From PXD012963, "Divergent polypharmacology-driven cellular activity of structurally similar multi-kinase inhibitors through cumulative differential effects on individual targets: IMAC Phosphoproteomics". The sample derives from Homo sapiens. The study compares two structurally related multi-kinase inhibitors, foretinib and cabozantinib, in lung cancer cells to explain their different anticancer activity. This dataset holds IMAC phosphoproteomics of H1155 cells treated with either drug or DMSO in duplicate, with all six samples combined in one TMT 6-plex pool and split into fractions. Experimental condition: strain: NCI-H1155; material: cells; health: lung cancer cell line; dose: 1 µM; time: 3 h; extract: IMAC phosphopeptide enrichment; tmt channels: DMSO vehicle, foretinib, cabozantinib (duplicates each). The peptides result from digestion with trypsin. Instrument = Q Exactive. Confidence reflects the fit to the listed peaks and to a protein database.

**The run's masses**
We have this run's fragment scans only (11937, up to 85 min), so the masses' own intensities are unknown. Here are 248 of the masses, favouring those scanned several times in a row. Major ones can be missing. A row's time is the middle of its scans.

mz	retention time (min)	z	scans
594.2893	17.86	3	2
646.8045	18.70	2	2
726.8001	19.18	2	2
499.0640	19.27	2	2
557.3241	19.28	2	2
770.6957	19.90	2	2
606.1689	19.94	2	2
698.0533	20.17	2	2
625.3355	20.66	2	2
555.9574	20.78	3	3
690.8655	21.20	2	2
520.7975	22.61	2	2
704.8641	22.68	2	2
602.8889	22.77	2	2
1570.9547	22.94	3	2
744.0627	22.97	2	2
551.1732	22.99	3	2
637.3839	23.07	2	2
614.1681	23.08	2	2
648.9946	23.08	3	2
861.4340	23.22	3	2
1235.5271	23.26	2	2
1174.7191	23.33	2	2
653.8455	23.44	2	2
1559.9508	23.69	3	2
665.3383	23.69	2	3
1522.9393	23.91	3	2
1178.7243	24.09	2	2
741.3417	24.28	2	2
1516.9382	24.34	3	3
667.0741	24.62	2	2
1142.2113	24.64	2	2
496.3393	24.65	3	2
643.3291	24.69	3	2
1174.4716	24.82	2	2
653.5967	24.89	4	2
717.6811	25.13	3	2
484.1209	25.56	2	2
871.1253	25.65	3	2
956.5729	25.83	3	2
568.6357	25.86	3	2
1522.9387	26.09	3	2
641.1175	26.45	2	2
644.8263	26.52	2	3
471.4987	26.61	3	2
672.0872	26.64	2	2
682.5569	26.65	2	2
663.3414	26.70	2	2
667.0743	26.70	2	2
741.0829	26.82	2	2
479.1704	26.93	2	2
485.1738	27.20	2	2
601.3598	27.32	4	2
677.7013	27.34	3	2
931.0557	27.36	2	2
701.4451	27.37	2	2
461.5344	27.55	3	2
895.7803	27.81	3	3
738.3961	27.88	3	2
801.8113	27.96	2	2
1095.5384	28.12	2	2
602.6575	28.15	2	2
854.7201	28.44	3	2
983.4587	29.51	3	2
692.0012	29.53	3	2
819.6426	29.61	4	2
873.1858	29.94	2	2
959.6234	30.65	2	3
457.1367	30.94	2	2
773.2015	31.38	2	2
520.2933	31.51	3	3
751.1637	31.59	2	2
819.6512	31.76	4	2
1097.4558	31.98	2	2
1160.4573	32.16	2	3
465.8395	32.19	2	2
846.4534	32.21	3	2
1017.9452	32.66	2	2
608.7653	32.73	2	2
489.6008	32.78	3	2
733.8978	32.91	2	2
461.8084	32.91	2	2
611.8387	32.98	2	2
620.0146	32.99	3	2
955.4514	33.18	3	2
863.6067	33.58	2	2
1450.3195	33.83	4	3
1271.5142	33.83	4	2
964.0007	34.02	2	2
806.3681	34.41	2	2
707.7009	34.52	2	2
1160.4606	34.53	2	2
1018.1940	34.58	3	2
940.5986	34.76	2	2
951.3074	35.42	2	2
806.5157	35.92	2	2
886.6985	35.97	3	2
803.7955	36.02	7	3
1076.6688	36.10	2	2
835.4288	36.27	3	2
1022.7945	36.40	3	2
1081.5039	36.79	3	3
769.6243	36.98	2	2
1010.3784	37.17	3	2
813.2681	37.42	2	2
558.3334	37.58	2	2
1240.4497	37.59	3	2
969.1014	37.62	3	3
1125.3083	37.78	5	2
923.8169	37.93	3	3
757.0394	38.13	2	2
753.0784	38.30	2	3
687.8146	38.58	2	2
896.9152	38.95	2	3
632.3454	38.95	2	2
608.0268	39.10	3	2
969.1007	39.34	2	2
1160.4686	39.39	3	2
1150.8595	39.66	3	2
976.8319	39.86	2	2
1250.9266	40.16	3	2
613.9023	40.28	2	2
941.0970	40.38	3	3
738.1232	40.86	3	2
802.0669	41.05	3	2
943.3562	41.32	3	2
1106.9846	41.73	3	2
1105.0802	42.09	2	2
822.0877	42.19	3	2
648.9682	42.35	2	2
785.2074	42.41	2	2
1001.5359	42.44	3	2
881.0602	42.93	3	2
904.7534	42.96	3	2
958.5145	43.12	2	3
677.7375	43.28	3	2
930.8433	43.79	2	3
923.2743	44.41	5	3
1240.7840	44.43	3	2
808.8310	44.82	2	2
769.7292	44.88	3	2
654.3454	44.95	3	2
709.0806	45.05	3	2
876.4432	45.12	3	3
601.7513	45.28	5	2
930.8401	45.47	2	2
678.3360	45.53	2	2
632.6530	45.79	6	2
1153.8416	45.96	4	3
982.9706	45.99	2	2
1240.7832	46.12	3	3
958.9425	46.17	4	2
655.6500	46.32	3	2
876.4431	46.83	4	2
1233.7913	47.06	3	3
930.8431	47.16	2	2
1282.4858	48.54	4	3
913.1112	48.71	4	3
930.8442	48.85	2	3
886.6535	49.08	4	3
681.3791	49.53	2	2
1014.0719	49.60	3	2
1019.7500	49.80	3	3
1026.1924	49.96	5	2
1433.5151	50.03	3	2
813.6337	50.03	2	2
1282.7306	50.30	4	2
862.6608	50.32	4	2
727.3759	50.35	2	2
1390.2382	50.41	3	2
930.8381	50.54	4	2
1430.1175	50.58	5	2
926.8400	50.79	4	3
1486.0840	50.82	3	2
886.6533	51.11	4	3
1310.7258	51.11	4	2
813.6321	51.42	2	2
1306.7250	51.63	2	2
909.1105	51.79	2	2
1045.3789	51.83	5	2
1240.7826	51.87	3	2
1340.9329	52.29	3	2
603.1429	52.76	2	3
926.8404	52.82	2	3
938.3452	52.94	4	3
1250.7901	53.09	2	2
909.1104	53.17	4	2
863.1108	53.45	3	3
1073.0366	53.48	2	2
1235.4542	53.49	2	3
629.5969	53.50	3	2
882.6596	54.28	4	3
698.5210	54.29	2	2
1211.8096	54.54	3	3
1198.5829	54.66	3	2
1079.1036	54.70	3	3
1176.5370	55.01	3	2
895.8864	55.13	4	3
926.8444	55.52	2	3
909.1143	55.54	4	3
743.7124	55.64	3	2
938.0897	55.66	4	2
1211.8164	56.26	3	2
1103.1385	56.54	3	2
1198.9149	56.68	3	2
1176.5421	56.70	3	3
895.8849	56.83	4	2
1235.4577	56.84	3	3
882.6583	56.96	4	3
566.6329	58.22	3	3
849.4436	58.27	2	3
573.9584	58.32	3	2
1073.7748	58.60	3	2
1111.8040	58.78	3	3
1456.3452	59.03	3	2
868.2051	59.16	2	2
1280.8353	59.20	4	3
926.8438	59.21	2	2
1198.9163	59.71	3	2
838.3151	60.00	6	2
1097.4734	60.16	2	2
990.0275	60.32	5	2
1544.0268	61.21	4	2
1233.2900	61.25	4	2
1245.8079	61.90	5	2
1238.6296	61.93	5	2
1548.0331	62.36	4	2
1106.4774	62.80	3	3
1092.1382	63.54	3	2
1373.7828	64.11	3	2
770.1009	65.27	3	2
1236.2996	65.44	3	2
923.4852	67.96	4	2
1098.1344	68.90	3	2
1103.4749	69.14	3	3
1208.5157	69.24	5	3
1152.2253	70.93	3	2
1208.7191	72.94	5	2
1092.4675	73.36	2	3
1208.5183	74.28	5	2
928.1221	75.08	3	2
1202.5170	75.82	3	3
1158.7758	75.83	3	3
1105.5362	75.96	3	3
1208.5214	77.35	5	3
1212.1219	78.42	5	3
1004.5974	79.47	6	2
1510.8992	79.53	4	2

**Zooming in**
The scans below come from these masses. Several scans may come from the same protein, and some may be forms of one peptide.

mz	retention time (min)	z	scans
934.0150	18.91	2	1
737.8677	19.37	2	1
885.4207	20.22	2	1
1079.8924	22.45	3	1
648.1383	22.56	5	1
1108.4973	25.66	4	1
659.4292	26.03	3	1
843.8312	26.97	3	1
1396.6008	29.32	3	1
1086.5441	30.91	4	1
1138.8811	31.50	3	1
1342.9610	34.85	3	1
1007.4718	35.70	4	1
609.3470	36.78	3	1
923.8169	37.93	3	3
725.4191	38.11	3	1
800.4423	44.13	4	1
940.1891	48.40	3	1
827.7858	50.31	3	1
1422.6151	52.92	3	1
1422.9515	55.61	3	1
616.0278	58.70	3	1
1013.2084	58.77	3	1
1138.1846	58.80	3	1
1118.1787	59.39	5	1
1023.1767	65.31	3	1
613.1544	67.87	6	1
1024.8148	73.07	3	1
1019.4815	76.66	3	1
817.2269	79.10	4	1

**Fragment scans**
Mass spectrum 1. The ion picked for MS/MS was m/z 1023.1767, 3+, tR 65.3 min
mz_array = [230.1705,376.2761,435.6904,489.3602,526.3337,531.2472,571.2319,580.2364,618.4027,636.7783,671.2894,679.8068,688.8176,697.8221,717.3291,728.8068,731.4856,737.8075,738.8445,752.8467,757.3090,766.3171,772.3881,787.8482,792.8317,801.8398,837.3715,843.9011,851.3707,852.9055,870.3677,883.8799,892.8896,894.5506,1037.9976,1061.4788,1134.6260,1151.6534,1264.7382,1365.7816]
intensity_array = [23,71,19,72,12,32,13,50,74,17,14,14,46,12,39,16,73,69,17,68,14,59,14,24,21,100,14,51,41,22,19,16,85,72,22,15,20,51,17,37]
Rank 1: (+229.16)-ARS(+79.97)MDSSDLSDGAVTLQEYLELK(+229.16) as its M+1 isotope (prob. 98%)
Matched peaks: 230.1705: tag ion, 376.2761: y1, 435.6904: b5^2, 489.3602: y2, 526.3337: b3-98, 531.2472: b8-98^2, 571.2319: b8-18^2, 580.2364: b8^2, 618.4027: y3, 636.7783: b9^2, 671.2894: b10-18^2, 688.8176: b11-98^2, 717.3291: b12-98^2, 728.8068: b11-18^2, 731.4856: y4, 737.8075: b11^2, 752.8467: b13-98^2, 757.3090: b12-18^2, 766.3171: b12^2, 792.8317: b13-18^2, 801.8398: b13^2, 851.3707: b14^2, 852.9055: b15-98^2, 870.3677: b5, 892.8896: b15-18^2, 894.5506: y5, 1037.9976: b18-98^2, 1061.4788: b8-98, 1134.6260: y7-17, 1151.6534: y7, 1264.7382: y8, 1365.7816: y9

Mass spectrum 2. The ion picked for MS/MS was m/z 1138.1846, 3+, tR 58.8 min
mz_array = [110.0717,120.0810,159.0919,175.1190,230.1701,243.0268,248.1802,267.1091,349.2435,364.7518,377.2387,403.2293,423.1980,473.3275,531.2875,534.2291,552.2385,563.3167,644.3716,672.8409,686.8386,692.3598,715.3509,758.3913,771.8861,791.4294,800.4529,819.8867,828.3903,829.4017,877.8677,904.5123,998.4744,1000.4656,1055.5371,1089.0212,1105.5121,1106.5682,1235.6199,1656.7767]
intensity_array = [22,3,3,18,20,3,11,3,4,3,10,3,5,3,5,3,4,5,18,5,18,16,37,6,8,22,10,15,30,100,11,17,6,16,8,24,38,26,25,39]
Rank 1: (+229.16)-FWEVISDEHGIDPTGTYHGDS(+79.97)DLQLDR as its M+1 isotope (prob. 95%)
Matched peaks: 110.0717: imm H, 120.0810: imm F, 159.0919: imm W, 175.1190: y1, 230.1701: tag ion, 267.1091: EH internal, 349.2435: a1, 377.2387: b1, 403.2293: y3, 423.1980: HGID internal, 531.2875: y4, 563.3167: b2, 644.3716: y5, 686.8386: b9^2, 692.3598: b3, 715.3509: b10^2, 771.8861: b11^2, 791.4294: b4, 829.4017: b12^2, 877.8677: y15^2, 904.5123: b5, 1000.4656: y9-98, 1089.0212: b17^2, 1106.5682: b7, 1235.6199: b8

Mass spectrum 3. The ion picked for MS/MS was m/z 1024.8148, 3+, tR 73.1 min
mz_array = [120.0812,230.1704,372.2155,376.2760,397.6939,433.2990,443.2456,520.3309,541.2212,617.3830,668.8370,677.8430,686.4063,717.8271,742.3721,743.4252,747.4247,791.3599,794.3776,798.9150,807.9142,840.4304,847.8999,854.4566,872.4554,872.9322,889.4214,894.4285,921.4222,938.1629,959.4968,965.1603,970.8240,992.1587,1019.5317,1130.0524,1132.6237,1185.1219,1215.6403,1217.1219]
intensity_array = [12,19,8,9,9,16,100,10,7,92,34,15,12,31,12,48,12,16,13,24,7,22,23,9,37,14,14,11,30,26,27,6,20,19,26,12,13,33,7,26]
Rank 1: (+229.16)-SGS(+79.97)PRPTEPTDFLM(+15.99)LFEGS(+79.97)PSGK(+229.16) as its M+1 isotope (prob. 90%); else (+229.16)-S(+79.97)GSPRPTEPTDFLM(+15.99)LFEGS(+79.97)PSGK(+229.16) as its M+1 isotope (prob. 10%)
Matched peaks (top candidate): 120.0812: imm F, 230.1704: tag ion, 372.2155: y6-98^2, 376.2760: y1, 397.6939: b5^2, 433.2990: y2, 443.2456: b3-98, 520.3309: y3, 541.2212: b3, 617.3830: y4, 668.8370: b11-98^2, 686.4063: y5-98, 717.8271: b11^2, 742.3721: b12-98^2, 743.4252: y6-98, 791.3599: b12^2, 794.3776: b5, 798.9150: b13-98^2, 847.8999: b13^2, 921.4222: b14^2, 1019.5317: y8-98, 1132.6237: y9-98, 1217.1219: y20-98^2

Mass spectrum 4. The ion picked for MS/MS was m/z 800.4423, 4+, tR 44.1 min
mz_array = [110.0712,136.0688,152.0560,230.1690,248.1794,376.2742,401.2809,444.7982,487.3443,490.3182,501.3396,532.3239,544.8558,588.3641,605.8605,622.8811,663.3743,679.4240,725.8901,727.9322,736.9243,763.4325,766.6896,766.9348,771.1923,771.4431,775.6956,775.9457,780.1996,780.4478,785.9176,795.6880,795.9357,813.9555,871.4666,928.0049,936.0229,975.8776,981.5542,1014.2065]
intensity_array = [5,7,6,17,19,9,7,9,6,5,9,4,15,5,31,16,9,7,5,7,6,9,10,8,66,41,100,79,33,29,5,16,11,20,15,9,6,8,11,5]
Rank 1: (+229.16)-K(+229.16)ITSLSSS(+79.97)LDTSLDFSK(+229.16)ENK(+229.16) as its M+2 isotope (prob. 80%); else (+229.16)-K(+229.16)ITSLSS(+79.97)SLDTSLDFSK(+229.16)ENK(+229.16) as its M+2 isotope (prob. 20%)
Matched peaks (top candidate): 230.1690: tag ion, 376.2742: y1, 401.2809: b3^2, 444.7982: b4^2, 490.3182: y2, 501.3396: b5^2, 532.3239: y5^2, 544.8558: b6^2, 605.8605: y6^2, 622.8811: b8-98^2, 663.3743: y7^2, 679.4240: b9-98^2, 763.4325: y9^2, 785.9176: b10^2, 795.6880: precursor-17^4, 795.9357: precursor-17^4 isotope, 813.9555: y10^2, 871.4666: y11^2, 928.0049: y12^2

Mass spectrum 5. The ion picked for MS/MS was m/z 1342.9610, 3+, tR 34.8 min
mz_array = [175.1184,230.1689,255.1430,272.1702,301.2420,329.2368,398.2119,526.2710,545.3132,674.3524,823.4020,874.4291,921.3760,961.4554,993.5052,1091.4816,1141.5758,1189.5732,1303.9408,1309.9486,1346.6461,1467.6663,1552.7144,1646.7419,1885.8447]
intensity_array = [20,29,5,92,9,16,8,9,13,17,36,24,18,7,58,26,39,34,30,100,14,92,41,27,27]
Rank 1: (+229.16)-VSEEAESQQQWDTSK(+229.16)GEQVSQN(+0.98)GLPAEQGS(+79.97)PR as its M+1 isotope (prob. 90%)
Matched peaks: 175.1184: y1, 230.1689: tag ion, 255.1430: y2-17, 272.1702: y2, 301.2420: a1, 329.2368: b1, 398.2119: y4-98, 526.2710: y5-98, 545.3132: b3, 674.3524: b4, 823.4020: y8-98, 874.4291: b6, 921.3760: y8, 961.4554: b7, 993.5052: y10-98, 1091.4816: y10, 1141.5758: y20-98^2, 1189.5732: b17^2, 1346.6461: b20^2, 1646.7419: b12

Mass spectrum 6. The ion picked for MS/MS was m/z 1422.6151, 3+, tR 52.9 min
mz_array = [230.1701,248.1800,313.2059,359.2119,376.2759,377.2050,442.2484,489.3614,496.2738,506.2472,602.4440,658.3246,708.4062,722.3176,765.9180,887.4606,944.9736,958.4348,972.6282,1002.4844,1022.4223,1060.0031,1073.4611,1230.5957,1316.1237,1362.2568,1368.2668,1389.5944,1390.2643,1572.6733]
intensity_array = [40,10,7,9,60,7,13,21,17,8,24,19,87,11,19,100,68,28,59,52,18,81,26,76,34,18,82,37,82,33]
Rank 1: (+229.16)-M(+15.99)ESEGGADDS(+79.97)AEEGDLLDDDDNEDRGDDQLELIK(+229.16) as its M+1 isotope (prob. 85%); else none of these (prob. 15%)
Matched peaks: 230.1701: tag ion, 376.2759: y1, 377.2050: b1, 442.2484: b2-64, 489.3614: y2, 506.2472: b2, 602.4440: y3, 658.3246: b4-64, 708.4062: y10^2, 722.3176: b4, 765.9180: y11^2, 887.4606: y13^2, 944.9736: y14^2, 958.4348: b8-64, 972.6282: y6, 1002.4844: y15^2, 1022.4223: b8, 1060.0031: y16^2, 1073.4611: b9-64, 1230.5957: y19^2

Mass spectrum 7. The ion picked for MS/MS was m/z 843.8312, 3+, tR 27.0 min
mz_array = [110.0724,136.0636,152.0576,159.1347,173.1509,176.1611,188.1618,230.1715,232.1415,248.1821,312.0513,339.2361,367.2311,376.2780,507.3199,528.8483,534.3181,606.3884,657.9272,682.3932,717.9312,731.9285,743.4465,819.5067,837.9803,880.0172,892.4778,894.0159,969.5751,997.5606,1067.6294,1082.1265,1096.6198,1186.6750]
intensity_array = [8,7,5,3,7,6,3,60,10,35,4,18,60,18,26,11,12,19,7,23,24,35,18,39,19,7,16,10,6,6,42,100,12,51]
Rank 1: (+229.16)-HPELADK(+229.16)NVPNLHVMK(+229.16) (prob. 99%)
Matched peaks: 110.0724: imm H, 230.1715: tag ion, 339.2361: a1, 367.2311: b1, 376.2780: y1, 507.3199: y2, 534.3181: y7^2, 606.3884: y3, 682.3932: b8^2, 731.9285: b9^2, 743.4465: y4, 819.5067: y10^2, 892.4778: b6, 894.0159: b12^2, 1067.6294: y7, 1082.1265: y15^2

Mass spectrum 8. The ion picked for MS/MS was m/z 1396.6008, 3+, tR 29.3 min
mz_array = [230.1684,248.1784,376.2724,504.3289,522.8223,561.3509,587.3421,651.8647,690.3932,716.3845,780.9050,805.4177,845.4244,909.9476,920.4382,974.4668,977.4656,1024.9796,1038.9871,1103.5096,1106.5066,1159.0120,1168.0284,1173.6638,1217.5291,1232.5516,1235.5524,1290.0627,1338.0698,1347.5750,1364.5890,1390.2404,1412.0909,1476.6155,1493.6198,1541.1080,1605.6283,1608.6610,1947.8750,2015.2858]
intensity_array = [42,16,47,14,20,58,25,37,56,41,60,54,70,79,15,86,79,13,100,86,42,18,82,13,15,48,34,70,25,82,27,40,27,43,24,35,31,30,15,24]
Rank 1: (+229.16)-NLK(+229.16)TEEEEEEEEEEEEDDEEEEGDDEGQK(+229.16) as its M+1 isotope (prob. 99%)
Matched peaks: 230.1684: tag ion, 376.2724: y1, 504.3289: y2, 522.8223: b5^2, 561.3509: y3, 587.3421: b6^2, 651.8647: b7^2, 690.3932: y4, 716.3845: b8^2, 780.9050: b9^2, 805.4177: y5, 845.4244: b10^2, 909.9476: b11^2, 920.4382: y6, 974.4668: b12^2, 977.4656: y7, 1038.9871: b13^2, 1103.5096: b14^2, 1106.5066: y8, 1168.0284: b15^2, 1217.5291: y9-18, 1232.5516: b16^2, 1235.5524: y9, 1290.0627: b17^2, 1347.5750: b18^2, 1364.5890: y10, 1412.0909: b19^2, 1476.6155: b20^2, 1493.6198: y11, 1608.6610: y12

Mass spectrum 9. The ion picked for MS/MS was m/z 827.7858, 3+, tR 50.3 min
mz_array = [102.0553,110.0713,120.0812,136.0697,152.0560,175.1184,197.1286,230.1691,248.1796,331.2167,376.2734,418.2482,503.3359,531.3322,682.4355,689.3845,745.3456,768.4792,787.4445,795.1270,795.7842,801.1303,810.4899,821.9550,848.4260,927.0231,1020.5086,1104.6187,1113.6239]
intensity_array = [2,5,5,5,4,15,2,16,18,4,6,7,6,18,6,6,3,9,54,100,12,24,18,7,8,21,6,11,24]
Rank 1: (+229.16)-TSLPLS(+79.97)PVK(+229.16)TAPLFSNDR (prob. 99%)
Matched peaks: 120.0812: imm F, 175.1184: y1, 197.1286: PV internal, 230.1691: tag ion, 331.2167: b1, 418.2482: b2, 503.3359: a3, 531.3322: b3, 682.4355: b9-98^2, 689.3845: y10^2, 768.4792: b11-98^2, 787.4445: y12^2, 795.1270: precursor-98^3, 810.4899: b6-98, 821.9550: y13-98^2, 848.4260: y7, 927.0231: y15-98^2, 1020.5086: y9

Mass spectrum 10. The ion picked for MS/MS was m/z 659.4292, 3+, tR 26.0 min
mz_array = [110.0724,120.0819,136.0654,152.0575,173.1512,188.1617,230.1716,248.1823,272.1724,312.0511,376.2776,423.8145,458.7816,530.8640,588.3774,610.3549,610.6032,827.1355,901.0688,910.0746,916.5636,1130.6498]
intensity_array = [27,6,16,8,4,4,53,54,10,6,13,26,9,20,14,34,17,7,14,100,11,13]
Rank 1: (+229.16)-VK(+229.16)DDVDK(+229.16)LK(+229.16) (prob. 98%)
Matched peaks: 230.1716: tag ion, 376.2776: y1, 423.8145: y3^2, 458.7816: b4^2, 530.8640: y5^2, 588.3774: y6^2, 916.5636: b4, 1130.6498: b6

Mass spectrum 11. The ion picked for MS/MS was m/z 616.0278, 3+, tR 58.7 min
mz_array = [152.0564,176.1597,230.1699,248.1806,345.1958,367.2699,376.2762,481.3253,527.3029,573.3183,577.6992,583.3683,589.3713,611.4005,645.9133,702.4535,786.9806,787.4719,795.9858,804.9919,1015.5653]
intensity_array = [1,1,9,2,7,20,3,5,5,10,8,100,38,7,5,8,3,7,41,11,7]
Rank 1: (+229.16)-DLS(+79.97)FLLDK(+229.16)K(+229.16) (prob. 99%)
Matched peaks: 230.1699: tag ion, 345.1958: b1, 367.2699: y2^2, 376.2762: y1, 481.3253: y4^2, 527.3029: b3-98, 583.3683: precursor-98^3, 611.4005: y6^2, 645.9133: y7-98^2, 702.4535: y8-98^2, 1015.5653: b7-98

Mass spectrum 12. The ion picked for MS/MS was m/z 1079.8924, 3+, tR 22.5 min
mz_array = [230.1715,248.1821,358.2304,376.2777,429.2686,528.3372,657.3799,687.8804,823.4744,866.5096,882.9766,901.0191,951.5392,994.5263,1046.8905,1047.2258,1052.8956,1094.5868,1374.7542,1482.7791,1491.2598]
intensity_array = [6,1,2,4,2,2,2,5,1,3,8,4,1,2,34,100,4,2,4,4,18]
Rank 1: (+229.16)-QAVEMK(+229.16)NDK(+229.16)S(+79.97)EEEQSSSSVK(+229.16) as its M+1 isotope (prob. 99%)
Matched peaks: 230.1715: tag ion, 358.2304: b1, 376.2777: y1, 429.2686: b2, 528.3372: b3, 657.3799: b4, 687.8804: b8^2, 823.4744: y6, 866.5096: b9^2, 882.9766: y12-98^2, 901.0191: b10-98^2, 951.5392: y7, 1094.5868: b13-98^2, 1374.7542: b8

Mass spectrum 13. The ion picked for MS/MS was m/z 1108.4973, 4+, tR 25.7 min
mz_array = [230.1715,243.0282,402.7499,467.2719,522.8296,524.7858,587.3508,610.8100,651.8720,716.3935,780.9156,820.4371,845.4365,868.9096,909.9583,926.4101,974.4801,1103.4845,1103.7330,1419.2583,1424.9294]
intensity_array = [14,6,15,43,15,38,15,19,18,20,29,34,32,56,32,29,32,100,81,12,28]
Rank 1: (+229.16)-NLK(+229.16)TEEEEEEEEEEEEDDEEEEGDDEGQK(+229.16)SR as its M+1 isotope (prob. 99%)
Matched peaks: 230.1715: tag ion, 402.7499: y5^2, 467.2719: y6^2, 522.8296: b5^2, 524.7858: y7^2, 587.3508: b6^2, 610.8100: y9^2, 651.8720: b7^2, 716.3935: b8^2, 780.9156: b9^2, 845.4365: b10^2, 909.9583: b11^2, 926.4101: y14^2, 974.4801: b12^2, 1103.7330: precursor-18^4

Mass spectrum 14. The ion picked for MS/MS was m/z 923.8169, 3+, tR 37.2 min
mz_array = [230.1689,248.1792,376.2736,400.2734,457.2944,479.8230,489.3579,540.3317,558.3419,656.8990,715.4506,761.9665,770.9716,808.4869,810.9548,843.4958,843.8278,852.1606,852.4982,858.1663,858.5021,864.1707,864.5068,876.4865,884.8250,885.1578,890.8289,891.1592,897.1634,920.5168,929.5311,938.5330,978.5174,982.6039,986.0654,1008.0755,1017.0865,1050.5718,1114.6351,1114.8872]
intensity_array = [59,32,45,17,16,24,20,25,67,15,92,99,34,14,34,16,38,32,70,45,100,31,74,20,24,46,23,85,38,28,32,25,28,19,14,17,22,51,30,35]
Rank 1: (+229.16)-GIGTPPNTT(+79.97)PIK(+229.16)NGS(+79.97)PEIK(+229.16) as its M+1 isotope (prob. 60%); else (+229.16)-GIGTPPNT(+79.97)TPIK(+229.16)NGS(+79.97)PEIK(+229.16) as its M+1 isotope (prob. 20%); else none of these (prob. 20%)
Matched peaks (top candidate): 230.1689: tag ion, 376.2736: y1, 400.2734: b2, 457.2944: b3, 489.3579: y2, 540.3317: b4-18, 558.3419: b4, 656.8990: y8-98^2, 715.4506: y4, 761.9665: y10-98^2, 810.9548: y10^2, 890.8289: precursor-98^3, 891.1592: precursor-98^3 isotope, 978.5174: b15-98^2, 1050.5718: b9-98

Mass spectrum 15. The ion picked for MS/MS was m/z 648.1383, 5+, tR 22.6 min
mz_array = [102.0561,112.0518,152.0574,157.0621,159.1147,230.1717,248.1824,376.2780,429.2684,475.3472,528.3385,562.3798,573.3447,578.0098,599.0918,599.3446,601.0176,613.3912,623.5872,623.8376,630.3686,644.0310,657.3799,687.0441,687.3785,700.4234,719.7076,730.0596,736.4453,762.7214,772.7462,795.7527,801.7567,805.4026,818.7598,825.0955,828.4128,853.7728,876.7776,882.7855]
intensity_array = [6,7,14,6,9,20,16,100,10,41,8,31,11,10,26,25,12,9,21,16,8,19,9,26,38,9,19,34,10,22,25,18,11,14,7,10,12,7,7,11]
Rank 1: (+229.16)-QAVEMK(+229.16)NDK(+229.16)SEEEQS(+79.97)SSSVK(+229.16) (prob. 50%); else (+229.16)-QAVEMK(+229.16)NDK(+229.16)S(+79.97)EEEQSSSSVK(+229.16) (prob. 40%)
Matched peaks (top candidate): 102.0561: imm E, 230.1717: tag ion, 376.2780: y1, 429.2684: b2, 475.3472: y2, 528.3385: b3, 562.3798: y3, 573.3447: b6^2, 578.0098: b9^3, 630.3686: b7^2, 657.3799: b4, 736.4453: y5

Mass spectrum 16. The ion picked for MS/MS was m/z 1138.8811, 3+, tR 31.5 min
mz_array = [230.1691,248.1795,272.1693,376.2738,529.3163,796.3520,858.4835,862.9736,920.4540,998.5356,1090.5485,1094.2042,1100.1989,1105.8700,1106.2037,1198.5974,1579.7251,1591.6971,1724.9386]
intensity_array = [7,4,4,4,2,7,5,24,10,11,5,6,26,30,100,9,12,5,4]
Rank 1: (+229.16)-GIEFEDESS(+79.97)DRDARPALETQPQQEK(+229.16) as its M+1 isotope (prob. 45%); else (+229.16)-GIEFEDES(+79.97)SDRDARPALETQPQQEK(+229.16) as its M+1 isotope (prob. 40%)
Matched peaks (top candidate): 230.1691: tag ion, 376.2738: y1, 529.3163: b3, 796.3520: b12-98^2, 858.4835: y5, 862.9736: y13^2, 920.4540: b6, 998.5356: y15^2, 1198.5974: y19-98^2, 1591.6971: b12-98, 1724.9386: y13

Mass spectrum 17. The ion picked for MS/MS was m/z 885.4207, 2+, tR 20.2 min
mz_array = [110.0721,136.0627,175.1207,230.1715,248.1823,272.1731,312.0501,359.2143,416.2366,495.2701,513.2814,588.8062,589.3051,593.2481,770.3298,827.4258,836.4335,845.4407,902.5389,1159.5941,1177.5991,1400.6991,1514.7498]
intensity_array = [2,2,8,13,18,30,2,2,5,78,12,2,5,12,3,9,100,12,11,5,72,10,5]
Rank 1: (+229.16)-EAK(+229.16)DC(+57.02)DPGS(+79.97)PR (prob. 99%)
Matched peaks: 175.1207: y1, 230.1715: tag ion, 272.1731: y2, 359.2143: b1, 495.2701: y5-98, 589.3051: b6^2, 593.2481: y5, 770.3298: y7-98, 836.4335: precursor-98^2, 902.5389: b4, 1159.5941: b6-18, 1177.5991: b6, 1400.6991: b9-98

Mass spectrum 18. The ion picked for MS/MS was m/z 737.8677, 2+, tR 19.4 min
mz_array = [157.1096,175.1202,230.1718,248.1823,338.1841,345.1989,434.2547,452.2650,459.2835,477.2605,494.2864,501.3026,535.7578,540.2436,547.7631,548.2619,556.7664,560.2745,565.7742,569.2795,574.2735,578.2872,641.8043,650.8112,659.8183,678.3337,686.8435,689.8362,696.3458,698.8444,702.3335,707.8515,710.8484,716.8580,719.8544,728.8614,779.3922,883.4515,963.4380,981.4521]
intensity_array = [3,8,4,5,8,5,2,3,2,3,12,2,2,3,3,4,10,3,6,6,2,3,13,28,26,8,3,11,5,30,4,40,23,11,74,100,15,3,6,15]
Rank 1: (+229.16)-DRYDSDRYR (prob. 99%)
Matched peaks: 157.1096: y1-18, 175.1202: y1, 230.1718: tag ion, 338.1841: y2, 345.1989: b1, 477.2605: y3-17, 494.2864: y3, 501.3026: b2, 556.7664: y8-18^2, 560.2745: b7-18^2, 565.7742: y8^2, 569.2795: b7^2, 641.8043: b8-18^2, 650.8112: b8^2, 678.3337: y5-18, 696.3458: y5, 728.8614: precursor-18^2, 779.3922: b4, 963.4380: b6-18, 981.4521: b6

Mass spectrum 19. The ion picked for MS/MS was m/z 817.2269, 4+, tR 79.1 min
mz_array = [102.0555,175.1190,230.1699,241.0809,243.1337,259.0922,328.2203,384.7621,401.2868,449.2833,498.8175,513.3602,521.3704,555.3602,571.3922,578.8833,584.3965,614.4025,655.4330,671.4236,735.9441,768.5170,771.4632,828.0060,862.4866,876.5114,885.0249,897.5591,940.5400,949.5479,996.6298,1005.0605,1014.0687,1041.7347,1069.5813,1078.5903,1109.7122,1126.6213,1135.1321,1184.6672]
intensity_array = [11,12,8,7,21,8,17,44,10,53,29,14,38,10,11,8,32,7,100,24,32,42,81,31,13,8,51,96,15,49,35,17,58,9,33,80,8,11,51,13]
Rank 1: (+229.16)-VAIAALEVLEEENLAENADK(+229.16)LGIILR as its M+1 isotope (prob. 99%)
Matched peaks: 102.0555: imm E, 175.1190: y1, 230.1699: tag ion, 241.0809: EE-18 internal, 243.1337: LE internal, 259.0922: EE internal, 401.2868: y3, 513.3602: b3, 521.3704: y7^2, 571.3922: y5, 578.8833: y8^2, 584.3965: b4, 614.4025: y9^2, 655.4330: b5, 671.4236: y10^2, 735.9441: y11^2, 768.5170: b6, 771.4632: y12^2, 828.0060: y13^2, 876.5114: y14-17^2, 885.0249: y14^2, 897.5591: b7, 940.5400: y15-18^2, 949.5479: y15^2, 996.6298: b8, 1005.0605: y16-18^2, 1014.0687: y16^2, 1041.7347: y7, 1069.5813: y17-18^2, 1078.5903: y17^2, 1109.7122: b9, 1126.6213: y18-17^2, 1135.1321: y18^2, 1184.6672: y19^2

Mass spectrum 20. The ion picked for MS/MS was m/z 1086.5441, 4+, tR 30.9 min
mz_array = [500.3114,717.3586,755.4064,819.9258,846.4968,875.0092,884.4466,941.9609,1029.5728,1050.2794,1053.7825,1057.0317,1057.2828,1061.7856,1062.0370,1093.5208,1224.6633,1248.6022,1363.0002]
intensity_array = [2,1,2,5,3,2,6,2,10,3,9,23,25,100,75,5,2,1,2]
Rank 1: (+229.16)-NRPPLPAGTNSK(+229.16)GPPDFSS(+79.97)DEEREPTPVLGSGAAAAGR as its M+2 isotope (prob. 45%); else (+229.16)-NRPPLPAGTNSK(+229.16)GPPDFS(+79.97)SDEEREPTPVLGSGAAAAGR as its M+2 isotope (prob. 40%)
Matched peaks (top candidate): 500.3114: b2, 717.3586: y9, 755.4064: y16^2, 819.9258: y17^2, 846.4968: b12^2, 875.0092: b13^2, 884.4466: y18^2, 941.9609: y19^2, 1029.5728: b16^2, 1093.5208: y22-98^2, 1224.6633: y14

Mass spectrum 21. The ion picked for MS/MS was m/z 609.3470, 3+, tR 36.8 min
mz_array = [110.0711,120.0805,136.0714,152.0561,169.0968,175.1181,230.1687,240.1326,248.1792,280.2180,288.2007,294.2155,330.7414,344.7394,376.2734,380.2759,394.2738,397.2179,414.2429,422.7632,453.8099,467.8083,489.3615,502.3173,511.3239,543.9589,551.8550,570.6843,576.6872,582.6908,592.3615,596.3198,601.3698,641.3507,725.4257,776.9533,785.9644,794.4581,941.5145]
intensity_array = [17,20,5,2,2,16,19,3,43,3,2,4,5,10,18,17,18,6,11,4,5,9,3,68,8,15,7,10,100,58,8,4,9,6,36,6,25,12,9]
Rank 1: (+229.16)-K(+229.16)TVFS(+79.97)PTLPAAR (prob. 99%)
Matched peaks: 120.0805: imm F, 169.0968: PA internal, 175.1181: y1, 230.1687: tag ion, 240.1326: PAA internal, 294.2155: b1^2, 344.7394: b2^2, 394.2738: b3^2, 397.2179: y4-17, 414.2429: y4, 467.8083: b4^2, 502.3173: b5-98^2, 576.6872: precursor-98^3, 601.3698: b7-98^2, 641.3507: b7-18^2, 725.4257: y7, 941.5145: y9-98

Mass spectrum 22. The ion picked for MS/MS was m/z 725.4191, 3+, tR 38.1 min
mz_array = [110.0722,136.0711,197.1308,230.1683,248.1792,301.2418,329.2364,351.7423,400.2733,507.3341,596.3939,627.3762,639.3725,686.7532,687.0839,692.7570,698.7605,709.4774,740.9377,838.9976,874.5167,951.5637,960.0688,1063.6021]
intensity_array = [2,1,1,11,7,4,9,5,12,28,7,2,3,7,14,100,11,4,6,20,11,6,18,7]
Rank 1: (+229.16)-VAPVINNGS(+79.97)PTILGK(+229.16)R (prob. 99%)
Matched peaks: 230.1683: tag ion, 301.2418: a1, 329.2364: b1, 351.7423: y4^2, 400.2733: b2, 507.3341: y7^2, 596.3939: b4, 627.3762: y10-98^2, 692.7570: precursor-98^3, 709.4774: b5, 740.9377: y12-98^2, 838.9976: y14-98^2, 874.5167: y15-98^2, 1063.6021: b9-98

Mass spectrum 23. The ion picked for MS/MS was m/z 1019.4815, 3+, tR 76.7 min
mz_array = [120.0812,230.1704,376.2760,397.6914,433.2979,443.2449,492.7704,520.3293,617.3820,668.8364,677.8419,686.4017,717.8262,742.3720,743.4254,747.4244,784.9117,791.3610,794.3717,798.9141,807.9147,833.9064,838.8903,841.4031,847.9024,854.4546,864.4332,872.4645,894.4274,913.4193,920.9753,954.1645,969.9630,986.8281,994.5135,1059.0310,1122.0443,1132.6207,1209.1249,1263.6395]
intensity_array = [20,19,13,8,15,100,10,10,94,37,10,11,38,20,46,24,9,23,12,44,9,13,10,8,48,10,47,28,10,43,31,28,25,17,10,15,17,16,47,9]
Rank 1: (+229.16)-SGS(+79.97)PRPTEPTDFLMLFEGS(+79.97)PSGK(+229.16) as its M+1 isotope (prob. 70%); else (+229.16)-S(+79.97)GSPRPTEPTDFLMLFEGS(+79.97)PSGK(+229.16) as its M+1 isotope (prob. 30%)
Matched peaks (top candidate): 120.0812: imm F, 230.1704: tag ion, 376.2760: y1, 397.6914: b5^2, 433.2979: y2, 443.2449: b3-98, 520.3293: y3, 617.3820: y4, 668.8364: b11-98^2, 686.4017: y5-98, 717.8262: b11^2, 742.3720: b12-98^2, 743.4254: y6-98, 791.3610: b12^2, 794.3717: b5, 798.9141: b13-98^2, 838.8903: b13-18^2, 841.4031: y6, 847.9024: b13^2, 864.4332: b14-98^2, 872.4645: y7-98, 913.4193: b14^2, 920.9753: b15-98^2, 969.9630: b15^2, 994.5135: b16-98^2, 1059.0310: b17-98^2, 1132.6207: y9-98, 1209.1249: y20-98^2

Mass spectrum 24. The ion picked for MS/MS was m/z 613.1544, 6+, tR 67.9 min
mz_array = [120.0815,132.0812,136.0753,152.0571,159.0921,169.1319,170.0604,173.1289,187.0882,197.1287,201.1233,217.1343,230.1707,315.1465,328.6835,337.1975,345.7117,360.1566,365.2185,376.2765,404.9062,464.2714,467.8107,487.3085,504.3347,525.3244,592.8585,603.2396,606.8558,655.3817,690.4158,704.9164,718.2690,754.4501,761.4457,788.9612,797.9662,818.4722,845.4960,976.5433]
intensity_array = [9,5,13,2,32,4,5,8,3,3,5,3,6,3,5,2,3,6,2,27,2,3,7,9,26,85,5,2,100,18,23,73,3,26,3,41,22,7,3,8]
Rank 1: (+229.16)-SFIK(+229.16)DYPVVSIEDPFDQDDWGAWQK(+229.16) as its M+1 isotope (prob. 95%)
Matched peaks: 120.0815: imm F, 136.0753: imm Y, 159.0921: imm W, 169.1319: PV-28 internal, 173.1289: SI-28 internal, 197.1287: PV internal, 201.1233: SI internal, 230.1707: tag ion, 315.1465: WQ internal, 337.1975: y3-17^2, 345.7117: y3^2, 360.1566: DPF internal, 376.2765: y1, 464.2714: b2, 467.8107: b4^2, 487.3085: y2-17, 504.3347: y2, 525.3244: b5^2, 603.2396: PFDQD internal, 606.8558: b6^2, 655.3817: b7^2, 690.4158: y3, 704.9164: b8^2, 718.2690: PFDQDD internal, 754.4501: b9^2, 761.4457: y4, 788.9612: b10-18^2, 797.9662: b10^2, 818.4722: y5, 845.4960: b11-18^2, 976.5433: b13^2

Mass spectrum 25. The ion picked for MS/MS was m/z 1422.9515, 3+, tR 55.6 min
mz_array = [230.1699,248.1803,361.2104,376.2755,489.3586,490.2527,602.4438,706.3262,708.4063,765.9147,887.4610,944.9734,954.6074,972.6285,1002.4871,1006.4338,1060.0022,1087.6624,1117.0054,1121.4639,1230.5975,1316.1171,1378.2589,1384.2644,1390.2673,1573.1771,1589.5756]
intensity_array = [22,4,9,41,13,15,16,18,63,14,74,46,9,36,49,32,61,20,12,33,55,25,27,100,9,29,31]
Rank 1: (+229.16)-M(+15.99)ES(+79.97)EGGADDSAEEGDLLDDDDNEDRGDDQLELIK(+229.16) as its M+2 isotope (prob. 75%); else (+229.16)-M(+15.99)ESEGGADDS(+79.97)AEEGDLLDDDDNEDRGDDQLELIK(+229.16) as its M+2 isotope (prob. 15%)
Matched peaks (top candidate): 230.1699: tag ion, 376.2755: y1, 489.3586: y2, 602.4438: y3, 708.4063: y10^2, 765.9147: y11^2, 887.4610: y13^2, 944.9734: y14^2, 972.6285: y6, 1002.4871: y15^2, 1060.0022: y16^2, 1087.6624: y7, 1230.5975: y19^2, 1589.5756: b27^2

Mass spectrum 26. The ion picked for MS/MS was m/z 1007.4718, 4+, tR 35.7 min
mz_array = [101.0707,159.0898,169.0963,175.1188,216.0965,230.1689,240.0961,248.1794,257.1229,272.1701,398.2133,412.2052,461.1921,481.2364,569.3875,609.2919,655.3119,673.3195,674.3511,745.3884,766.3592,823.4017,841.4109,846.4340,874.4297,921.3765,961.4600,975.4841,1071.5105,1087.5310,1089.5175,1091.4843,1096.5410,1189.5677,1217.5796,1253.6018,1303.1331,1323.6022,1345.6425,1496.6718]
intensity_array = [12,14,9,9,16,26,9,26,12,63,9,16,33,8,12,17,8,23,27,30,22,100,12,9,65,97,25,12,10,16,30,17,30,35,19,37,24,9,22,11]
Rank 1: (+229.16)-VSEEAESQQQWDTSK(+229.16)GEQVSQN(+0.98)GLPAEQGS(+79.97)PR as its M+1 isotope (prob. 80%); else (+229.16)-VSEEAESQQQWDTSK(+229.16)GEQVSQNGLPAEQGS(+79.97)PR as its M+2 isotope (prob. 10%)
Matched peaks (top candidate): 101.0707: imm Q, 159.0898: imm W, 169.0963: PA internal, 175.1188: y1, 216.0965: SQ internal, 230.1689: tag ion, 257.1229: QQ internal, 272.1701: y2, 398.2133: y4-98, 412.2052: y8-98^2, 461.1921: y8^2, 655.3119: y6-98, 674.3511: b4, 745.3884: b5, 823.4017: y8-98, 846.4340: a6, 874.4297: b6, 921.3765: y8, 961.4600: b7, 1071.5105: b8-18, 1087.5310: b15-18^2, 1089.5175: b8, 1091.4843: y10, 1096.5410: b15^2, 1189.5677: b17^2, 1217.5796: b9, 1253.6018: b18^2, 1303.1331: b19^2, 1345.6425: b10

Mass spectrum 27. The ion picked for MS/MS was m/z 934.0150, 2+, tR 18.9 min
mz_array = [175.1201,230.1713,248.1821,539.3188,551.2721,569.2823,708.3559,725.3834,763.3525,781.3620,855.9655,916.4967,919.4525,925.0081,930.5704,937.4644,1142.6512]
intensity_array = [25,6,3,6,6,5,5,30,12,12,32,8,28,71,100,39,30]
Rank 1: (+229.16)-VK(+229.16)EDPDGEHARR (prob. 90%)
Matched peaks: 175.1201: y1, 230.1713: tag ion, 539.3188: y4, 708.3559: y6-17, 725.3834: y6, 919.4525: y8-18, 925.0081: precursor-18^2, 930.5704: b4, 937.4644: y8, 1142.6512: b6

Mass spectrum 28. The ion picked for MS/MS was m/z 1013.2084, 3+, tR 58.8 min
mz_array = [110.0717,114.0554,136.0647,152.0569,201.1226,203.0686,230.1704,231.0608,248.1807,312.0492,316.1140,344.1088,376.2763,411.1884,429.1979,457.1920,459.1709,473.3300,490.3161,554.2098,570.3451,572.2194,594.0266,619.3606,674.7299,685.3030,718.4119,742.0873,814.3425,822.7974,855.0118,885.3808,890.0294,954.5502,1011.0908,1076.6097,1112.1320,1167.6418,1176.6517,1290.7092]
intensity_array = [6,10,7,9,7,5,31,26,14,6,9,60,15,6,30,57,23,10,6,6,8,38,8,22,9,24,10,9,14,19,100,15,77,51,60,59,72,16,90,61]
Rank 1: (+42.01)-ADDIDIEAMLEAPYK(+229.16)K(+229.16)DENK(+229.16) (prob. 99%)
Matched peaks: 114.0554: b1, 230.1704: tag ion, 316.1140: a3, 344.1088: b3, 376.2763: y1, 429.1979: a4, 457.1920: b4, 459.1709: DDID internal, 490.3161: y2, 554.2098: b5-18, 572.2194: b5, 619.3606: y3, 685.3030: b6, 814.3425: b7, 855.0118: y8^2, 885.3808: b8

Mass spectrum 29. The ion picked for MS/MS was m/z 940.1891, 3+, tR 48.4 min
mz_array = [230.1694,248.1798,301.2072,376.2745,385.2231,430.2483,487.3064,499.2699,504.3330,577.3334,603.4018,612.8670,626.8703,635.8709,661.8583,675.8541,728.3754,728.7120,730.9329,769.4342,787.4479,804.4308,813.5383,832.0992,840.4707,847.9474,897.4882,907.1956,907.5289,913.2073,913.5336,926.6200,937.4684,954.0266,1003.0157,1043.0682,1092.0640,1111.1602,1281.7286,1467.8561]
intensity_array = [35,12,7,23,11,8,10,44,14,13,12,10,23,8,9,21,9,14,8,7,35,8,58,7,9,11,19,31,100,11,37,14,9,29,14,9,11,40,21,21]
Rank 1: (+229.16)-AES(+79.97)PAEK(+229.16)VPEESVLPLVQK(+229.16) as its M+1 isotope (prob. 99%)
Matched peaks: 230.1694: tag ion, 301.2072: b1, 376.2745: y1, 430.2483: b2, 487.3064: y2-17, 499.2699: b3-98, 504.3330: y2, 577.3334: b7-98^2, 603.4018: y3, 612.8670: y9-17^2, 626.8703: b8-98^2, 675.8541: b8^2, 804.4308: b11-98^2, 813.5383: y5, 847.9474: b12-98^2, 897.4882: b13-98^2, 907.1956: precursor-98^3, 907.5289: precursor-98^3 isotope, 926.6200: y6, 937.4684: b13-18^2, 954.0266: b14-98^2, 1003.0157: b14^2, 1111.1602: y16^2, 1467.8561: y11

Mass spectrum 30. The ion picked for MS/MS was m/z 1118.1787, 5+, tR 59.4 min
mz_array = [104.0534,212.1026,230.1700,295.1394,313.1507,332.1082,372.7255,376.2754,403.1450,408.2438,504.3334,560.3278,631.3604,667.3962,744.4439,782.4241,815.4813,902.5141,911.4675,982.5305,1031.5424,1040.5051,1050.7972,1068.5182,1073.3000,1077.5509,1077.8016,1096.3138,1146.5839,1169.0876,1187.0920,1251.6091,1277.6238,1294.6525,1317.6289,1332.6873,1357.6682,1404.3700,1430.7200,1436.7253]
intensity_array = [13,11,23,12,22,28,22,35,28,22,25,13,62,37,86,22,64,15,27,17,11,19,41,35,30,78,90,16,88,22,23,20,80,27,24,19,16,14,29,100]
Rank 1: (+229.16)-TQTAIASEDMPNTLTEAEK(+229.16)LLTQHENIK(+229.16)NEIDNYEEDYQK(+229.16) as its M+3 isotope (prob. 60%); else (+229.16)-TQTAIASEDMPN(+0.98)TLTEAEK(+229.16)LLTQHENIK(+229.16)NEIDNYEEDYQK(+229.16) as its M+2 isotope (prob. 10%); else (+229.16)-TQTAIASEDMPNTLTEAEK(+229.16)LLTQHEN(+0.98)IK(+229.16)NEIDNYEEDYQK(+229.16) as its M+2 isotope (prob. 5%); else (+229.16)-TQTAIASEDMPNTLTEAEK(+229.16)LLTQHENIK(+229.16)N(+0.98)EIDNYEEDYQK(+229.16) as its M+2 isotope (prob. 5%); else none of these (prob. 20%)
Matched peaks (top candidate): 104.0534: imm M, 212.1026: PN internal, 230.1700: tag ion, 295.1394: PNT-18 internal, 313.1507: PNT internal, 332.1082: SED internal, 376.2754: y1, 403.1450: ASED internal, 504.3334: y2, 560.3278: b3, 631.3604: b4, 667.3962: y3, 744.4439: b5, 782.4241: y4, 815.4813: b6, 902.5141: b7, 911.4675: y5, 1040.5051: y6, 1146.5839: b9, 1187.0920: y15^2, 1277.6238: b10

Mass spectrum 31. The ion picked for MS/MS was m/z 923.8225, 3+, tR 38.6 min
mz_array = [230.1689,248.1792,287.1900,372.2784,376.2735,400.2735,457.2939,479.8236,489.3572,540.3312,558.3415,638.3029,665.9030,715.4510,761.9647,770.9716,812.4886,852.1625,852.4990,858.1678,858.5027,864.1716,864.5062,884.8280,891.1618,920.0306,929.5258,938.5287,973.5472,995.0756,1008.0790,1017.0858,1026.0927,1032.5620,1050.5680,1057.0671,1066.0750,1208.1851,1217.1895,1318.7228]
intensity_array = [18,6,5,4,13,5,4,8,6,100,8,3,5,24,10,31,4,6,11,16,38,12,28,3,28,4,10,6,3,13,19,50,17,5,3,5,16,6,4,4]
Rank 1: (+229.16)-GIGT(+79.97)PPNTT(+79.97)PIK(+229.16)NGSPEIK(+229.16) as its M+1 isotope (prob. 85%); else (+229.16)-GIGT(+79.97)PPNTTPIK(+229.16)NGS(+79.97)PEIK(+229.16) as its M+1 isotope (prob. 5%)
Matched peaks (top candidate): 230.1689: tag ion, 287.1900: b1, 372.2784: a2, 376.2735: y1, 400.2735: b2, 457.2939: b3, 489.3572: y2, 540.3312: b4-98, 638.3029: b4, 665.9030: y8^2, 715.4510: y4, 761.9647: y10-18^2, 770.9716: y10^2, 812.4886: y11-98^2, 920.0306: y13-98^2, 973.5472: y7, 1017.0858: y15-98^2, 1057.0671: y15-18^2, 1066.0750: y15^2

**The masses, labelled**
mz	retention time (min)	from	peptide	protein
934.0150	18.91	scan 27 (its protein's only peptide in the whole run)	(+229.16)-VK(+229.16)EDPDGEHARR	HNRNPM (rests on one peptide)
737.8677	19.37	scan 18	(+229.16)-DRYDSDRYR	EIF4B
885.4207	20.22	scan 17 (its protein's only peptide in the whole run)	(+229.16)-EAK(+229.16)DC(+57.02)DPGS(+79.97)PR	HDLBP (rests on one peptide)
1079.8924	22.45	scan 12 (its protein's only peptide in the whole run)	(+229.16)-QAVEMK(+229.16)NDK(+229.16)S(+79.97)EEEQSSSSVK(+229.16) as its M+1 isotope	HNRNPC (rests on one peptide)
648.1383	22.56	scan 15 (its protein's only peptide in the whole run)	(+229.16)-QAVEMK(+229.16)NDK(+229.16)SEEEQS(+79.97)SSSVK(+229.16) (site uncertain)	HNRNPC (rests on one peptide)
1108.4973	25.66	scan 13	(+229.16)-NLK(+229.16)TEEEEEEEEEEEEDDEEEEGDDEGQK(+229.16)SR as its M+1 isotope	ACIN1
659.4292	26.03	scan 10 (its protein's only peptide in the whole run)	(+229.16)-VK(+229.16)DDVDK(+229.16)LK(+229.16)	OBI1 (rests on one peptide)
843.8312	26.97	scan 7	(+229.16)-HPELADK(+229.16)NVPNLHVMK(+229.16)	RPS10 (or a close relative)
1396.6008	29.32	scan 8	(+229.16)-NLK(+229.16)TEEEEEEEEEEEEDDEEEEGDDEGQK(+229.16) as its M+1 isotope	ACIN1
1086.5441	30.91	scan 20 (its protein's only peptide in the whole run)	(+229.16)-NRPPLPAGTNSK(+229.16)GPPDFSS(+79.97)DEEREPTPVLGSGAAAAGR as its M+2 isotope (site uncertain)	TMPO (rests on one peptide)
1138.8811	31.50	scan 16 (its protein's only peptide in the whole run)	(+229.16)-GIEFEDESS(+79.97)DRDARPALETQPQQEK(+229.16) as its M+1 isotope (site uncertain)	FAM169A (rests on one peptide)
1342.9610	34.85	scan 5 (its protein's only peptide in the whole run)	(+229.16)-VSEEAESQQQWDTSK(+229.16)GEQVSQN(+0.98)GLPAEQGS(+79.97)PR as its M+1 isotope	SPTBN1 (rests on one peptide)
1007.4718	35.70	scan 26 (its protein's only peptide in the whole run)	(+229.16)-VSEEAESQQQWDTSK(+229.16)GEQVSQN(+0.98)GLPAEQGS(+79.97)PR as its M+1 isotope (uncertain)	SPTBN1 (rests on one peptide)
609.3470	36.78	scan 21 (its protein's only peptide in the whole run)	(+229.16)-K(+229.16)TVFS(+79.97)PTLPAAR	ZC3HAV1 (rests on one peptide)
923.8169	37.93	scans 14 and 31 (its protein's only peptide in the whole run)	(+229.16)-GIGT(+79.97)PPNTT(+79.97)PIK(+229.16)NGSPEIK(+229.16) as its M+1 isotope (site uncertain)	NSD2 (rests on one peptide)
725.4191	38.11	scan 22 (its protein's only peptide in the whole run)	(+229.16)-VAPVINNGS(+79.97)PTILGK(+229.16)R	MTA1 (rests on one peptide)
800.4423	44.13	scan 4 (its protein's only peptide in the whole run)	(+229.16)-K(+229.16)ITSLSSS(+79.97)LDTSLDFSK(+229.16)ENK(+229.16) as its M+2 isotope (site uncertain)	UVRAG (rests on one peptide)
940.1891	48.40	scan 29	(+229.16)-AES(+79.97)PAEK(+229.16)VPEESVLPLVQK(+229.16) as its M+1 isotope	ACIN1
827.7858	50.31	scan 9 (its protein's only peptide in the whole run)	(+229.16)-TSLPLS(+79.97)PVK(+229.16)TAPLFSNDR	ANKLE2 (rests on one peptide)
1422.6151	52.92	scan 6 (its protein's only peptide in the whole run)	(+229.16)-M(+15.99)ESEGGADDS(+79.97)AEEGDLLDDDDNEDRGDDQLELIK(+229.16) as its M+1 isotope	HNRNPC (rests on one peptide)
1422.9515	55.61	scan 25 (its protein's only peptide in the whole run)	(+229.16)-M(+15.99)ES(+79.97)EGGADDSAEEGDLLDDDDNEDRGDDQLELIK(+229.16) as its M+2 isotope (site uncertain)	HNRNPC (rests on one peptide)
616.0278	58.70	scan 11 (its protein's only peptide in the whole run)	(+229.16)-DLS(+79.97)FLLDK(+229.16)K(+229.16)	PHF2 (rests on one peptide)
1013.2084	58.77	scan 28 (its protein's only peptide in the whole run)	(+42.01)-ADDIDIEAMLEAPYK(+229.16)K(+229.16)DENK(+229.16)	RBM39 (rests on one peptide)
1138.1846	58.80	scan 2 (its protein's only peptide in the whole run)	(+229.16)-FWEVISDEHGIDPTGTYHGDS(+79.97)DLQLDR as its M+1 isotope	TUBB (rests on one peptide)
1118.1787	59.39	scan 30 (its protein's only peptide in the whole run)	(+229.16)-TQTAIASEDMPNTLTEAEK(+229.16)LLTQHENIK(+229.16)NEIDNYEEDYQK(+229.16) as its M+3 isotope (uncertain)	SPTBN1 (rests on one peptide)
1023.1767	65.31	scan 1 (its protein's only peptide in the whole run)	(+229.16)-ARS(+79.97)MDSSDLSDGAVTLQEYLELK(+229.16) as its M+1 isotope	GIT1 (rests on one peptide)
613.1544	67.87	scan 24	(+229.16)-SFIK(+229.16)DYPVVSIEDPFDQDDWGAWQK(+229.16) as its M+1 isotope	ENO1
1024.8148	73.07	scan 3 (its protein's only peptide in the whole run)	(+229.16)-SGS(+79.97)PRPTEPTDFLM(+15.99)LFEGS(+79.97)PSGK(+229.16) as its M+1 isotope (site uncertain)	CEP131 (rests on one peptide)
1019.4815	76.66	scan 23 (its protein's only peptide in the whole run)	(+229.16)-SGS(+79.97)PRPTEPTDFLMLFEGS(+79.97)PSGK(+229.16) as its M+1 isotope (site uncertain)	CEP131 (rests on one peptide)
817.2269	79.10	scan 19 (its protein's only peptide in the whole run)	(+229.16)-VAIAALEVLEEENLAENADK(+229.16)LGIILR as its M+1 isotope	OAT (rests on one peptide)

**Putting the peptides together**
- Scans 5, 26 and 30: 2 peptides of Spectrin beta chain, non-erythrocytic 1 (SPTBN1, Q01082). These scans cover residues 1081-1120 and 2109-2140 of its 2364 residues.
- Scans 6, 12, 15 and 25: 2 peptides of Heterogeneous nuclear ribonucleoproteins C1/C2 (HNRNPC, P07910). These scans cover residues 224-243 and 251-284 of its 306 residues.
- Scans 8, 13 and 29: 3 peptides of Apoptotic chromatin condensation inducer in the nucleus (ACIN1, Q9UKV3). These scans cover residues 266-296 and 488-506 of its 1341 residues.